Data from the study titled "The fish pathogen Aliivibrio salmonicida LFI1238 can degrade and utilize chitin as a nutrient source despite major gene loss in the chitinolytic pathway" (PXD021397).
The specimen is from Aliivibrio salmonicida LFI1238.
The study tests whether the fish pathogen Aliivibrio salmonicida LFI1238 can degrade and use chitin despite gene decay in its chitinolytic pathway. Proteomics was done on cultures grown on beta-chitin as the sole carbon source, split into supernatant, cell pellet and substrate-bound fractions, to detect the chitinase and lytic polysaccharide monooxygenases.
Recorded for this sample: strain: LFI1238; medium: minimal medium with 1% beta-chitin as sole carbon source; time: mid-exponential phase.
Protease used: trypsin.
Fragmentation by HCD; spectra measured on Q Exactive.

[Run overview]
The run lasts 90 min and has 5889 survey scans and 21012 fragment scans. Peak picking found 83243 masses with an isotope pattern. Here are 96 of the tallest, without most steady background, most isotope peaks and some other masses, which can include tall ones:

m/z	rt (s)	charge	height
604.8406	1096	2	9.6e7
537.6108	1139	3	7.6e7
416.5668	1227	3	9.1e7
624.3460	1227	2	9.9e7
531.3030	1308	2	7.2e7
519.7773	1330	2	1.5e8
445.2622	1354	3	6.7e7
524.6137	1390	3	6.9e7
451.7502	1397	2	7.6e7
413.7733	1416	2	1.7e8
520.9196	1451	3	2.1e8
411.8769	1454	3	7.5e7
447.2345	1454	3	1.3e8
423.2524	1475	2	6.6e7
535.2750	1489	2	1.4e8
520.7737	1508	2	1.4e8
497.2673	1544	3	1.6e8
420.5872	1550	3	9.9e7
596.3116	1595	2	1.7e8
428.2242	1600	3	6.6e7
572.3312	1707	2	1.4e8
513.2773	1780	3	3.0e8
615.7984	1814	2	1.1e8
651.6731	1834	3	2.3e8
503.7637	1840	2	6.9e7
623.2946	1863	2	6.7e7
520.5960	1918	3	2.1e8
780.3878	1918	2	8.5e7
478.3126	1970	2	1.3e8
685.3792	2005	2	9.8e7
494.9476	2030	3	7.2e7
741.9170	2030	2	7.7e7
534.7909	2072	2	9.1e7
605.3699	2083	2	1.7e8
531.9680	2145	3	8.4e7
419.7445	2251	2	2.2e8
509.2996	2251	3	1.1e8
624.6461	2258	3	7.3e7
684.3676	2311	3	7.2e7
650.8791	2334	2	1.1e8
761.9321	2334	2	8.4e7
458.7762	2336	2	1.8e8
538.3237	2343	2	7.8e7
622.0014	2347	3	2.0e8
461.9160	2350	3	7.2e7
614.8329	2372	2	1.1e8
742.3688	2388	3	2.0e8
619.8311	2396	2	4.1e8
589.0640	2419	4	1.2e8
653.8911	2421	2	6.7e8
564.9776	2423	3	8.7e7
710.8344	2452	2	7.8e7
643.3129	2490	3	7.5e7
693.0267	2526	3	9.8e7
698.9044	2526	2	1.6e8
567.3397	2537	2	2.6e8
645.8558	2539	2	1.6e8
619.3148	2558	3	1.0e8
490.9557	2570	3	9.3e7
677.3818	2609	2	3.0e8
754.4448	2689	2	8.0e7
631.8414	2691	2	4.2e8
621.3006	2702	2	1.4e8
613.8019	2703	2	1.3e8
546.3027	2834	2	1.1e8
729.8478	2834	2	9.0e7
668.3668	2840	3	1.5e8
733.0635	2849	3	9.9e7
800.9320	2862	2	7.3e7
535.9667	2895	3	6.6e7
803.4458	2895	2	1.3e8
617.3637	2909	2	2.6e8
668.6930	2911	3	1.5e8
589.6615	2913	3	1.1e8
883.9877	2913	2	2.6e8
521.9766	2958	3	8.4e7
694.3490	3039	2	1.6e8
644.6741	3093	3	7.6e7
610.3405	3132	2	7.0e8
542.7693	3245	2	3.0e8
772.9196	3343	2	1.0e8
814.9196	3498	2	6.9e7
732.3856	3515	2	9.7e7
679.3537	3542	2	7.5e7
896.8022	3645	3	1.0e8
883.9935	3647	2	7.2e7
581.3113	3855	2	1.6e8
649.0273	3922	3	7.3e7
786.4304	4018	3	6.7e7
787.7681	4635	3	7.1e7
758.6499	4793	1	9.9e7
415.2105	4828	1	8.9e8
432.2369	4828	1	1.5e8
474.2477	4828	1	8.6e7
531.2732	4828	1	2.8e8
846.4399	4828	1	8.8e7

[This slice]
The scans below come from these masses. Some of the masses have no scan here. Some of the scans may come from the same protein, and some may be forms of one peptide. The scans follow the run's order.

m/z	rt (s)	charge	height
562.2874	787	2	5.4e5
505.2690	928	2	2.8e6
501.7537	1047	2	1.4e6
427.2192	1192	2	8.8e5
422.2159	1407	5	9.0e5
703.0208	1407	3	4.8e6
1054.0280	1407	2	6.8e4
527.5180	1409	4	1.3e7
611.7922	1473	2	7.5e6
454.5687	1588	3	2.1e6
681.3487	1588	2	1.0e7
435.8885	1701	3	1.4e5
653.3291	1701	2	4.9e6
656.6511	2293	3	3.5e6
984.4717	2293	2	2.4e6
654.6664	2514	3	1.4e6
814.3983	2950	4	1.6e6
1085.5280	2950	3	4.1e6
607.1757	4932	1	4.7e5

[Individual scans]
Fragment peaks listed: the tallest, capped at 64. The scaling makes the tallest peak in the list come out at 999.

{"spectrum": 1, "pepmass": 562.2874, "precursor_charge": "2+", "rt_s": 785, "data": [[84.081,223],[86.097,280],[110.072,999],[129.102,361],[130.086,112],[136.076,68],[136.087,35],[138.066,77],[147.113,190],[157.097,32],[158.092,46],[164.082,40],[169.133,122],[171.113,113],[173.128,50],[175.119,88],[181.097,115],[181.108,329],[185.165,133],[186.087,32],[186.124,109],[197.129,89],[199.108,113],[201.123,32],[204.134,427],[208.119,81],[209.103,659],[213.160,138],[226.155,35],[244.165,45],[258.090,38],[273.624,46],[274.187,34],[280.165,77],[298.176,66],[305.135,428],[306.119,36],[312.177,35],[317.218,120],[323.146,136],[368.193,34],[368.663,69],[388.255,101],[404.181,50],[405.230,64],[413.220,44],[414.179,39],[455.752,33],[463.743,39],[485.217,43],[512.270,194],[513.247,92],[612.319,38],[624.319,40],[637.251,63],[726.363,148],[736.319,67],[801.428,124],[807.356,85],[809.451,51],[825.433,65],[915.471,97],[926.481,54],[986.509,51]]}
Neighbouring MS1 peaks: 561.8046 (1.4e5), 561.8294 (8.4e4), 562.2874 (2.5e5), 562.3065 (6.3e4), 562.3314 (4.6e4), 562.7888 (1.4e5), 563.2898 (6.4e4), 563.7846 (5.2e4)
Top hit: HANPC[Carbamidomethyl]GVALGK
Conf.: firm
Annotated peaks: imm. H (110.072); b2 (209.103); b3-H2O (305.135); y2 (204.134); y1-H2O (129.102); a2 (181.108); imm. L/I (86.097); imm. K-NH3 (84.081); y1 (147.113); b3 (323.146); y8 (801.428); y3 (317.218); VA internal (171.113); y1-NH3 (130.086); y2-H2O (186.124); y4 (388.255); y9 (915.471); b8 (807.356); b7²⁺ (368.663); b7 (736.319); b6 (637.251); y10 (986.509); b8²⁺ (404.181); AN-CO internal (158.092); y5²⁺ (244.165); PC[Carbamidomethyl]GVA internal (485.217); PC[Carbamidomethyl]GV internal (414.179); PC[Carbamidomethyl] internal (258.090); b3-NH3 (306.119); GV internal (157.097); AN internal (186.087)

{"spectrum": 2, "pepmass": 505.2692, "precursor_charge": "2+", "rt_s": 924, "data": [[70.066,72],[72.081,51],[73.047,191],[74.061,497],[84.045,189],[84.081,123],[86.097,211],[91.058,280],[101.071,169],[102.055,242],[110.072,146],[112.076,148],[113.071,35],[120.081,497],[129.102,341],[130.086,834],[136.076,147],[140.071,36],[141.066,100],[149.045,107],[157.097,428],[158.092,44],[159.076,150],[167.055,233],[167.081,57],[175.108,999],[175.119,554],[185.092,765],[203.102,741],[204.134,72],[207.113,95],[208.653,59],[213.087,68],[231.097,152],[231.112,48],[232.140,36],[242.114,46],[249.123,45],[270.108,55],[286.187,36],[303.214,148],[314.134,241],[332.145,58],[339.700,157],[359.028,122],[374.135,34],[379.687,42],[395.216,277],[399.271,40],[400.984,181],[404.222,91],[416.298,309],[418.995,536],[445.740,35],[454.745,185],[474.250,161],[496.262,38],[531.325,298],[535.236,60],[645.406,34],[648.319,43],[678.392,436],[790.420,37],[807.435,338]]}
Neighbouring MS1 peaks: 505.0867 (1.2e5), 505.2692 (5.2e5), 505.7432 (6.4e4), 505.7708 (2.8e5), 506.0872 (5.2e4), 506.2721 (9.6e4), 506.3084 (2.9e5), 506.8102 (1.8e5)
Top hit: TTEFDIKR
Conf.: firm
Annotated peaks: a2 (175.108); b2-H2O (185.092); b2 (203.102); y1 (175.119); a1 (74.061); imm. F (120.081); y5 (678.392); y6 (807.435); y3 (416.298); y4 (531.325); y6-H2O²⁺ (395.216); imm. E (102.055); b3-H2O (314.134); imm. L/I (86.097); imm. E-H2O (84.045); y7²⁺ (454.745); y5²⁺ (339.700); TE internal (231.097); y2 (303.214); imm. K-NH3 (84.081); y6²⁺ (404.222); TE-H2O internal (213.087); b3 (332.145); y1-NH3 (158.092); y3-NH3 (399.271); precursor-H2O²⁺ (496.262); y2-NH3 (286.187); y7-H2O²⁺ (445.740)

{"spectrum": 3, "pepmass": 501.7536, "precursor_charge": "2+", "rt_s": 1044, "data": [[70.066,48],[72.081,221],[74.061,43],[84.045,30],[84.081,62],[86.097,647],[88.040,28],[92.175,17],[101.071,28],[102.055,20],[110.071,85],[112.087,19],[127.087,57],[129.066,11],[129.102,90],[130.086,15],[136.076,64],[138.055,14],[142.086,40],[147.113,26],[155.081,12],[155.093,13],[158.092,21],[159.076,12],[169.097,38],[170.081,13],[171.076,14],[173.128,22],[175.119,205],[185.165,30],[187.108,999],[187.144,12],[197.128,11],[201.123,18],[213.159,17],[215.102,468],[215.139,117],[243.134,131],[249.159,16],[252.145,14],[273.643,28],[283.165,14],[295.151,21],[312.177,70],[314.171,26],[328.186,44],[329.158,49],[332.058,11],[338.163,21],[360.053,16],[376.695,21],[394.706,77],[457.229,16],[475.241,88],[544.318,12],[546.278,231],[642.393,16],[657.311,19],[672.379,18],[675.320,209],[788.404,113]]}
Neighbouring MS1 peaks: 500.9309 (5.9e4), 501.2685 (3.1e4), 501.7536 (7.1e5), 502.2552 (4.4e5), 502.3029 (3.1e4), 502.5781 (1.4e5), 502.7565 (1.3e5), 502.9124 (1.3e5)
Top hit: DVLEAYHR
Conf.: firm
Annotated peaks: a2 (187.108); imm. L/I (86.097); b2 (215.102); y4 (546.278); imm. V (72.081); y5 (675.320); y1 (175.119); LE internal (243.134); LE-CO internal (215.139); y6 (788.404); y3 (475.241); imm. H (110.071); y6²⁺ (394.706); y2 (312.177); imm. Y (136.076); y5-H2O²⁺ (329.158); b3 (328.186); VL-CO internal (185.165); imm. E-H2O (84.045); a1 (88.040); y4²⁺ (273.643); LEA internal (314.171); y2-NH3 (295.151); y1-NH3 (158.092); y5²⁺ (338.163); imm. E (102.055); y5-H2O (657.311); imm. R-NH3 (112.087); VL internal (213.159); b4 (457.229)

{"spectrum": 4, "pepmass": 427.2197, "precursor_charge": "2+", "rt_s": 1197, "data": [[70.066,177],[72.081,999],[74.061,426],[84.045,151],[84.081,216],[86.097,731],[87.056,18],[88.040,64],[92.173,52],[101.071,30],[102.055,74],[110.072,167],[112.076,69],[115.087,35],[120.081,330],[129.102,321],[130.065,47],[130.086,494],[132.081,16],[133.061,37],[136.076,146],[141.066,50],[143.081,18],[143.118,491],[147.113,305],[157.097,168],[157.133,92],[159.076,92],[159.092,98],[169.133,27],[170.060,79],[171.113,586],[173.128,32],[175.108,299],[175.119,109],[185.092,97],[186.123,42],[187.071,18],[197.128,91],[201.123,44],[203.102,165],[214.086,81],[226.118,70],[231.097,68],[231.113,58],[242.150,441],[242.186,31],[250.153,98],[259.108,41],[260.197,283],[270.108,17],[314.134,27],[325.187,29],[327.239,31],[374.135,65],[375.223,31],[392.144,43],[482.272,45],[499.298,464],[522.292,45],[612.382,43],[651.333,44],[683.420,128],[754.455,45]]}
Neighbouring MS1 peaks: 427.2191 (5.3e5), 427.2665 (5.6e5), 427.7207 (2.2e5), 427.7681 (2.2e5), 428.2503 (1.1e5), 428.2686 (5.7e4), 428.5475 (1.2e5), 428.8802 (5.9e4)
Against scan 2, this peptide measures about 156.10 Da lighter. Recurring here: scan 2's b2. Moved by the same mass: scan 2's y2 to 147.113 (y1 here), y3 to 260.197 (y2 here), y4 to 375.223 (y3 here), y5 to 522.292 (y4 here), y6 to 651.333 (y5 here).
Top hit: TTEFDIK
Conf.: firm
Annotated peaks: imm. L/I (86.097); y1-NH3 (130.086); a1 (74.061); imm. F (120.081); y1-H2O (129.102); y1 (147.113); a2 (175.108); y2 (260.197); imm. K-NH3 (84.081); b2 (203.102); imm. E-H2O (84.045); b2-H2O (185.092); imm. E (102.055); EFD-H2O internal (374.135); imm. D (88.040); y4 (522.292); y5 (651.333); EFD internal (392.144); y3 (375.223); y2-H2O (242.186); b3-H2O (314.134)
Another precursor seems to contribute: VAALPQVR [z=2] - b2 (171.113); y1 (175.119); b3 (242.150); y4 (499.298); y5 (612.382); y6 (683.420); y7 (754.455)

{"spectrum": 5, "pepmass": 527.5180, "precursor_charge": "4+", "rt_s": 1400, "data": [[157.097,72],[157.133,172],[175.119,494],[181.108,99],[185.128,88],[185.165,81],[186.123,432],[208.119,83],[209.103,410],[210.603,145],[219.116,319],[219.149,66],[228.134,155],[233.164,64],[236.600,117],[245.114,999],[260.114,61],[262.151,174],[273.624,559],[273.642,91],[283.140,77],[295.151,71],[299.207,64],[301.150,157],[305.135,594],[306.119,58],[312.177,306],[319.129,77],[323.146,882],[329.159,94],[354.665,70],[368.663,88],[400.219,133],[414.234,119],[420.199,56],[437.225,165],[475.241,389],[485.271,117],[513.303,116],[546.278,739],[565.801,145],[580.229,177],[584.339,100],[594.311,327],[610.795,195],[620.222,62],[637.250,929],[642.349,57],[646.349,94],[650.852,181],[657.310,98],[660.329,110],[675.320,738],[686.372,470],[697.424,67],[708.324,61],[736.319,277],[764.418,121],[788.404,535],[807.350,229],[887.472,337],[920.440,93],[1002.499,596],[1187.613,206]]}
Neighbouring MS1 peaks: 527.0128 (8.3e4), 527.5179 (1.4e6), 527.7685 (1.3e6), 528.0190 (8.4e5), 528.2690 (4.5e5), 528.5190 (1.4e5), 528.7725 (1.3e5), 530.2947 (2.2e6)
Compared with scan 1, this peptide measures about 983.48 Da heavier. The peaks in common include that scan's b2, b3, b6, b7, b7²⁺ and b8. Moved by the same mass: scan 1's y2 to 1187.613 (y10 here).
Top hit: HANPC[Carbamidomethyl]GVALGKDVLEAYHR
Conf.: firm
Annotated peaks: b6 (637.250); b3 (323.146); y4 (546.278); y5 (675.320); y8 (1002.499); b3-H2O (305.135); y6 (788.404); y1 (175.119); y12²⁺ (686.372); GK internal (186.123); b2 (209.103); y3 (475.241); y7 (887.472); y10²⁺ (594.311); y2 (312.177); b7 (736.319); b8 (807.350); y10 (1187.613); b12²⁺ (610.795); y11²⁺ (650.852); b5 (580.229); AL-CO internal (157.133); GKD internal (301.150); GVA internal (228.134); y9²⁺ (565.801); b4²⁺ (210.603); GKDV internal (400.219); y14²⁺ (764.418); LGKD internal (414.234); b13²⁺ (660.329); a2 (181.108); y5-H2O (657.310); y5-H2O²⁺ (329.159); b9 (920.440); y4²⁺ (273.642); b7²⁺ (368.663); AL internal (185.128); ANP internal (283.140); b6²⁺ (319.129); GV internal (157.097); a3 (295.151); LGK internal (299.207); b6-NH3 (620.222); a7 (708.324); b3-NH3 (306.119); b4 (420.199)

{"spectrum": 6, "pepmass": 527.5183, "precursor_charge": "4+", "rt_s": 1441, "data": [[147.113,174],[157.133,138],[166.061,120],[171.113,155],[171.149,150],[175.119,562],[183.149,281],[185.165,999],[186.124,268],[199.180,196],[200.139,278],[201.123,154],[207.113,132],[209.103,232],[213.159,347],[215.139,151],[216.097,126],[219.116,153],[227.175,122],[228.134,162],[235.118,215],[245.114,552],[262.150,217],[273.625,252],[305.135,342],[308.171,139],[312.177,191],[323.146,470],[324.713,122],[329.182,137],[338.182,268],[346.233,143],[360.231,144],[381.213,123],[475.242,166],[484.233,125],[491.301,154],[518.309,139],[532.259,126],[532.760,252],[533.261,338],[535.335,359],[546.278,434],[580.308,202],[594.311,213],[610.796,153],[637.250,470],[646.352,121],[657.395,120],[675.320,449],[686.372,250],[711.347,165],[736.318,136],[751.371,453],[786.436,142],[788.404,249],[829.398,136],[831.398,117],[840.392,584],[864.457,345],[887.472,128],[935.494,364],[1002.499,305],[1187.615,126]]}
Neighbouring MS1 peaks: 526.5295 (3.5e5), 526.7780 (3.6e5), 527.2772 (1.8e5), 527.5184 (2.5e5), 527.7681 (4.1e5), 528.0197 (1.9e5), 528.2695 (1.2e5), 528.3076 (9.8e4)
The same precursor as scan 5. Shared peaks include scan 5's y4, y5, y6, y7, y8, y10, y10²⁺ and y12²⁺.
Top hit: HANPC[Carbamidomethyl]GVALGKDVLEAYHR
Conf.: firm
Annotated peaks: y1 (175.119); b3 (323.146); b6 (637.250); y5 (675.320); y4 (546.278); b3-H2O (305.135); y8 (1002.499); y12²⁺ (686.372); y6 (788.404); b2 (209.103); y10²⁺ (594.311); y2 (312.177); y3 (475.242); GVA internal (228.134); b12²⁺ (610.796); b7 (736.318); y7 (887.472); y10 (1187.615)

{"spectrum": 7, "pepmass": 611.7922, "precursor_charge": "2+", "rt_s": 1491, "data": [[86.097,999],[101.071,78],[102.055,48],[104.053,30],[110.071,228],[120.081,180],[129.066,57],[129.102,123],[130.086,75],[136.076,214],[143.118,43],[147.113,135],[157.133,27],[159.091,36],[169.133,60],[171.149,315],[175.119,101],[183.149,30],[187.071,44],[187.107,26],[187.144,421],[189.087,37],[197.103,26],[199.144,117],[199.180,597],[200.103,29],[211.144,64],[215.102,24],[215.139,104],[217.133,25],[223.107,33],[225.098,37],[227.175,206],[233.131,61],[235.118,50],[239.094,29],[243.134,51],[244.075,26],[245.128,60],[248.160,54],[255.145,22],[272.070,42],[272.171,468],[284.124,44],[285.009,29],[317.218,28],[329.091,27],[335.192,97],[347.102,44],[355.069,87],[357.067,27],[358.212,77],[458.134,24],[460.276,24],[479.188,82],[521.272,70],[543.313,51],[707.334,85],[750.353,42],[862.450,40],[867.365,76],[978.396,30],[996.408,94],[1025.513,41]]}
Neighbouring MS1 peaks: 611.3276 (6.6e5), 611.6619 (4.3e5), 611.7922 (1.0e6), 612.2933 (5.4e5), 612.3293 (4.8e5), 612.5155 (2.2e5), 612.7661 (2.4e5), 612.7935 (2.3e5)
Top hit: LLEC[Carbamidomethyl]GEWSTK
Conf.: firm
Annotated peaks: imm. L/I (86.097); a2 (199.180); b2 (227.175); y1 (147.113); y1-H2O (129.102); y3 (335.192); y8 (996.408); y6 (707.334); y7 (867.365); y1-NH3 (130.086); y4 (521.272); y2 (248.160); imm. E (102.055); EC[Carbamidomethyl]G internal (347.102); imm. W (159.091); y8-H2O (978.396); EC[Carbamidomethyl]G-H2O internal (329.091)

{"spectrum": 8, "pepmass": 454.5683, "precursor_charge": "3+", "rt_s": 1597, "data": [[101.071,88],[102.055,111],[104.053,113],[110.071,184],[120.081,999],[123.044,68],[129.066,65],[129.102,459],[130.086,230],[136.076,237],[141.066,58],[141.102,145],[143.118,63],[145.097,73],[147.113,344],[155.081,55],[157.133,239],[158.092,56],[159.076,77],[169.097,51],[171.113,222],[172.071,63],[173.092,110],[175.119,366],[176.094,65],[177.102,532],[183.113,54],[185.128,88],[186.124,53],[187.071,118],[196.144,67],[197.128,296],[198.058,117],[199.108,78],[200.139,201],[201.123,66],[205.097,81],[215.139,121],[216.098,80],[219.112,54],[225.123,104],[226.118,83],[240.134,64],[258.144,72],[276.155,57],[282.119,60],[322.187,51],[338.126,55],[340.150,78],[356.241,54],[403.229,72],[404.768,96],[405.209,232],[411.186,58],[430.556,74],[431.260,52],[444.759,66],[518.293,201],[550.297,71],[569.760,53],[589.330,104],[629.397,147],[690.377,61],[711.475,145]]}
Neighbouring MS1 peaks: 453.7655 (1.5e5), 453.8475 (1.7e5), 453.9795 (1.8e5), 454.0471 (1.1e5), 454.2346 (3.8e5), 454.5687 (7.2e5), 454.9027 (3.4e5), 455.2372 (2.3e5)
Top hit: ELDAATATAITER
Conf.: good
Annotated peaks: y1 (175.119); y3 (405.209); y4 (518.293); a2 (215.139); a1 (102.055); b2-H2O (225.123); y5 (589.330); b3-H2O (340.150); y6 (690.377); b4-H2O (411.186); y1-NH3 (158.092)

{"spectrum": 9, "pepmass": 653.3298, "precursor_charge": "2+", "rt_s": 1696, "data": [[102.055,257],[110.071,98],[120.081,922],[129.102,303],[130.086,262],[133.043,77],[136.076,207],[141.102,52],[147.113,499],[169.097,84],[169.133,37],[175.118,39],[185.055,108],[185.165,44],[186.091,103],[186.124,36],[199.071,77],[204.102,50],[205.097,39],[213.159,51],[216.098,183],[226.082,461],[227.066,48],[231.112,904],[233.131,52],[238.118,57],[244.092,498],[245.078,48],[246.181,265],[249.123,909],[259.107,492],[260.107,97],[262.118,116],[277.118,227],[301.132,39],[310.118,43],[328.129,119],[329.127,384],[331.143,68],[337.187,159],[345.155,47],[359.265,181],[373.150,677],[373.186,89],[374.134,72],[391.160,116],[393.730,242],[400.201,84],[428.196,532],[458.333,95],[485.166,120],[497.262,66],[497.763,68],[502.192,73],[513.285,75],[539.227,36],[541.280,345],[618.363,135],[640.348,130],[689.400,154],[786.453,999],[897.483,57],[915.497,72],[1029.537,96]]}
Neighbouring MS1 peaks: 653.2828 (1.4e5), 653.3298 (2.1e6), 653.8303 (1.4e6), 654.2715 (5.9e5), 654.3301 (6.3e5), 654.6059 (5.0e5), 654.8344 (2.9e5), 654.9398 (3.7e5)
Top hit: EFNEPAC[Carbamidomethyl]VIVK
Conf.: firm
Annotated peaks: y7 (786.453); imm. F (120.081); a2 (249.123); b3-H2O (373.150); PAC[Carbamidomethyl]V internal (428.196); y1 (147.113); NE internal (244.092); b2-H2O (259.107); NE-H2O internal (226.082); PAC[Carbamidomethyl] internal (329.127); PAC[Carbamidomethyl]VI internal (541.280); y1-H2O (129.102); y2 (246.181); y1-NH3 (130.086); a1 (102.055); y7²⁺ (393.730); b2 (277.118); NE-CO internal (216.098); y3 (359.265); y6 (689.400); y5 (618.363); PAC[Carbamidomethyl]VIV internal (640.348); FN internal (262.118); b3 (391.160); C[Carbamidomethyl]V internal (260.107); y9 (1029.537); y4 (458.333); PA internal (169.097); imm. C(cam) (133.043); b4-H2O (502.192); y8 (915.497); b3-NH3 (374.134); AC[Carbamidomethyl]V internal (331.143); y8-H2O (897.483); PA-CO internal (141.102); VI internal (213.159); VI-CO internal (185.165)

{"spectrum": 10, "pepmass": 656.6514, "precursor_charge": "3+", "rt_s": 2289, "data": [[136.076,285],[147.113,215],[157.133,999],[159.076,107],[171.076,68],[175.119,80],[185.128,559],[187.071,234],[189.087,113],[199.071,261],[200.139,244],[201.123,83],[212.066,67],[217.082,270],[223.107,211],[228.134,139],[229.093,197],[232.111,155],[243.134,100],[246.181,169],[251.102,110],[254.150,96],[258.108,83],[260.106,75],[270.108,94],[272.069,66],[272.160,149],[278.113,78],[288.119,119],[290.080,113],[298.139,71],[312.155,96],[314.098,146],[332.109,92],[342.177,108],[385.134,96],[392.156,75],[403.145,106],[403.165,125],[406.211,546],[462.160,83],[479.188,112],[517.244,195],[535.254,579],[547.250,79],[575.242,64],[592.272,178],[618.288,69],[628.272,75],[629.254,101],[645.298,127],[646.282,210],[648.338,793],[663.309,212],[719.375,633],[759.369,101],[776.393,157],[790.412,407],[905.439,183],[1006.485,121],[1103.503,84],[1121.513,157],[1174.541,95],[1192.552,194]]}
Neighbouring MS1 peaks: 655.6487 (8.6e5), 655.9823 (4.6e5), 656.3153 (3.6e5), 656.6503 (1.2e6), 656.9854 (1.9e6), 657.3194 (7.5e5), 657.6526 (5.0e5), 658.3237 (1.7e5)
Top hit: ALSYNNIADTDAALEC[Carbamidomethyl]VK
Conf.: firm
Annotated peaks: a2 (157.133); y5 (648.338); y6 (719.375); y4 (535.254); b2 (185.128); y3 (406.211); y7 (790.412); imm. Y (136.076); DT internal (217.082); DT-H2O internal (199.071); NI-CO internal (200.139); AD internal (187.071); y1 (147.113); b6 (663.309); SY-CO internal (223.107); b6-NH3 (646.282); NN internal (229.093); y4-H2O (517.244); y11 (1192.552); y8 (905.439); y2 (246.181); y10 (1121.513); b7 (776.393); C[Carbamidomethyl]V-CO internal (232.111); b3 (272.160); DTD-H2O internal (314.098); NI internal (228.134); b6-H2O (645.298); LEC[Carbamidomethyl] internal (403.165); y9 (1006.485); ADT internal (288.119); EC[Carbamidomethyl] internal (290.080); DT-CO internal (189.087); SYNN internal (479.188); SY internal (251.102); NNI internal (342.177); AD-CO internal (159.076); ADTD internal (403.145); b7-NH3 (759.369); LE internal (243.134); b3-H2O (254.150); y11-H2O (1174.541); ADT-H2O internal (270.108); DTD internal (332.109); y10-H2O (1103.503); LS internal (201.123); DAA internal (258.108); YN internal (278.113); YNN internal (392.156); C[Carbamidomethyl]V internal (260.106); EC[Carbamidomethyl]-H2O internal (272.069)

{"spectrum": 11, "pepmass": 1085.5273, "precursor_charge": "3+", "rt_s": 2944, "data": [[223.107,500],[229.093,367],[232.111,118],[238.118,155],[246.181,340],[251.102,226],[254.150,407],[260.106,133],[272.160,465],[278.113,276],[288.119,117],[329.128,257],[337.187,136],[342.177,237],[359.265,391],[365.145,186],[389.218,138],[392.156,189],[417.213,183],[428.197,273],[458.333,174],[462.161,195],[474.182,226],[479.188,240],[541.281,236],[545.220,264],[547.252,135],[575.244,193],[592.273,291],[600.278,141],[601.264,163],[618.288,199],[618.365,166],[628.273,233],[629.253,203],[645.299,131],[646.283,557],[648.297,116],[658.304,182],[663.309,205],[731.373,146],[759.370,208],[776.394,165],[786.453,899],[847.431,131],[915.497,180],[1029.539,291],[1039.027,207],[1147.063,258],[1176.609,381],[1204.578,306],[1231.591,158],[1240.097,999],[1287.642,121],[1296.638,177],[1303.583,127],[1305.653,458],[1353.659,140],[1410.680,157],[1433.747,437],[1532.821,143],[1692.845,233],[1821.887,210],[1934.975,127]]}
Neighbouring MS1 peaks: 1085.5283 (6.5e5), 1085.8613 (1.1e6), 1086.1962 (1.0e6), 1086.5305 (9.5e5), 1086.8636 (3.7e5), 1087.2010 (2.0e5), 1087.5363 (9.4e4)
Relative to scan 10, the neutral mass is about 1286.63 Da heavier. Recurring here: that scan's b3, b6, b7 and y2. Moved by the same mass: scan 10's y1 to 1433.747 (y12 here), y3 to 1692.845 (y14 here), y4 to 1821.887 (y15 here), y5 to 1934.975 (y16 here).
Top hit: ALSYNNIADTDAALEC[Carbamidomethyl]VKEFNEPAC[Carbamidomethyl]VIVK
Conf.: firm
Annotated peaks: y22²⁺ (1240.097); y7 (786.453); b6-NH3 (646.283); SY-CO internal (223.107); b3 (272.160); y11 (1305.653); y12 (1433.747); b3-H2O (254.150); y3 (359.265); y10 (1176.609); NN internal (229.093); y2 (246.181); y21²⁺ (1204.578); y9 (1029.539); YN internal (278.113); PAC[Carbamidomethyl]V internal (428.197); y20²⁺ (1147.063); PAC[Carbamidomethyl] internal (329.128); SYNN internal (479.188); NNI internal (342.177); PAC[Carbamidomethyl]VI internal (541.281); y14 (1692.845); SY internal (251.102); y15 (1821.887); b7-NH3 (759.370); y18²⁺ (1039.027); b6 (663.309); YNN internal (392.156); SYN internal (365.145); b4-H2O (417.213); y8 (915.497); y23²⁺ (1296.638); y4 (458.333); y5 (618.365); b7 (776.394); y22-NH3²⁺ (1231.591); y25²⁺ (1410.680); y13 (1532.821); y24²⁺ (1353.659); C[Carbamidomethyl]V internal (260.106); b6-H2O (645.299); b8 (847.431); b13-NH3 (1303.583); y16 (1934.975); y11-H2O (1287.642); C[Carbamidomethyl]V-CO internal (232.111); ADT internal (288.119)

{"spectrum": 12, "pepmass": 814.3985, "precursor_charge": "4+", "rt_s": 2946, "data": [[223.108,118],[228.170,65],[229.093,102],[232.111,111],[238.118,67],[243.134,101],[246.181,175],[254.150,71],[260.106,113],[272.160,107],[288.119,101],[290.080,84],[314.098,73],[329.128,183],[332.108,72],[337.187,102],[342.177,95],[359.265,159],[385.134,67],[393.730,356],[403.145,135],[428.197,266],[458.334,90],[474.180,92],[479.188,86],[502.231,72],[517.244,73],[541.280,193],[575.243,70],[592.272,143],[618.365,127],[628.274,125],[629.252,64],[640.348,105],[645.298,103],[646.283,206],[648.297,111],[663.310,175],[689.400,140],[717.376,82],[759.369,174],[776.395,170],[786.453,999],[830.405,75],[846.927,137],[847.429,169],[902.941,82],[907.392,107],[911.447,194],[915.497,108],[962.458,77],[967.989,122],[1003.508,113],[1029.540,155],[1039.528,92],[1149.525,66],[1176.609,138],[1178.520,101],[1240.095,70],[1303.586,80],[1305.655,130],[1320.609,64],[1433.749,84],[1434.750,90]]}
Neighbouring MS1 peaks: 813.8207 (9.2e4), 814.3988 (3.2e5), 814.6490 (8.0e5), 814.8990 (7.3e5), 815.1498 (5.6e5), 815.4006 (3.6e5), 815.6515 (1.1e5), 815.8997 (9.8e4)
Same neutral mass as scan 11, at another charge and at about the same time. The peaks in common include scan 11's y5, y7, y8, y9, y10, y11, y12 and y22²⁺.
Top hit: ALSYNNIADTDAALEC[Carbamidomethyl]VKEFNEPAC[Carbamidomethyl]VIVK
Conf.: firm
Annotated peaks: y7 (786.453); y7²⁺ (393.730); PAC[Carbamidomethyl]V internal (428.197); b6-NH3 (646.283); y15²⁺ (911.447); PAC[Carbamidomethyl]VI internal (541.280); PAC[Carbamidomethyl] internal (329.128); b6 (663.310); y2 (246.181); b7-NH3 (759.369); b7 (776.395); b8 (847.429); y3 (359.265); y9 (1029.540); y6 (689.400); y10 (1176.609); y14²⁺ (846.927); ADTD internal (403.145); y11 (1305.655); y5 (618.365); y16²⁺ (967.989); y17²⁺ (1003.508); C[Carbamidomethyl]V internal (260.106); C[Carbamidomethyl]V-CO internal (232.111); y8 (915.497); b3 (272.160); PAC[Carbamidomethyl]VIV internal (640.348); b6-H2O (645.298); NN internal (229.093); LE internal (243.134); ADT internal (288.119); NNI internal (342.177); y12 iso1 (1434.750); y4 (458.334); SYNN internal (479.188); y12 (1433.749); EC[Carbamidomethyl] internal (290.080); y12²⁺ (717.376); y15-NH3²⁺ (902.941); b13-NH3 (1303.586); b9 (962.458); b8-NH3 (830.405); DTD-H2O internal (314.098); EC[Carbamidomethyl]VK internal (517.244); DTD internal (332.108); LEC[Carbamidomethyl]V internal (502.231); b3-H2O (254.150); y22²⁺ (1240.095); y2-H2O (228.170); b13 (1320.609)

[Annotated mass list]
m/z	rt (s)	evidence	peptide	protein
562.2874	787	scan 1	HANPC[Carbamidomethyl]GVALGK	purH
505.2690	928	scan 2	TTEFDIKR	purH
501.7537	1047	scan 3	DVLEAYHR	purH
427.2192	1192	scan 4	TTEFDIK	purH
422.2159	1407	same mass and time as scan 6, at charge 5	HANPC[Carbamidomethyl]GVALGKDVLEAYHR	purH
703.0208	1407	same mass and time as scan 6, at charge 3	HANPC[Carbamidomethyl]GVALGKDVLEAYHR	purH
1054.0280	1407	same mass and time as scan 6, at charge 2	HANPC[Carbamidomethyl]GVALGKDVLEAYHR	purH
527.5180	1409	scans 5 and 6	HANPC[Carbamidomethyl]GVALGKDVLEAYHR	purH
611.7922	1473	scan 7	LLEC[Carbamidomethyl]GEWSTK	purH
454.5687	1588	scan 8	ELDAATATAITER	purH
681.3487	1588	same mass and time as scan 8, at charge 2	ELDAATATAITER	purH
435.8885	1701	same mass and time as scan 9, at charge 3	EFNEPAC[Carbamidomethyl]VIVK	purH
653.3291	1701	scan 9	EFNEPAC[Carbamidomethyl]VIVK	purH
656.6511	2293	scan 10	ALSYNNIADTDAALEC[Carbamidomethyl]VK	purH
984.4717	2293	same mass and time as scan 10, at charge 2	ALSYNNIADTDAALEC[Carbamidomethyl]VK	purH
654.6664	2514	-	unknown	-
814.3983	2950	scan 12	ALSYNNIADTDAALEC[Carbamidomethyl]VKEFNEPAC[Carbamidomethyl]VIVK	purH
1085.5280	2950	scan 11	ALSYNNIADTDAALEC[Carbamidomethyl]VKEFNEPAC[Carbamidomethyl]VIVK	purH
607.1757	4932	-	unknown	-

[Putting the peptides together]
- Scans 1, 2, 3, 4, 5, 6, 7, 8, 9, 10, 11 and 12: 10 peptides of Bifunctional purine biosynthesis protein PurH (purH, B6ENA8). These scans cover residues 260-307, 326-338 and 365-382 of its 530 residues.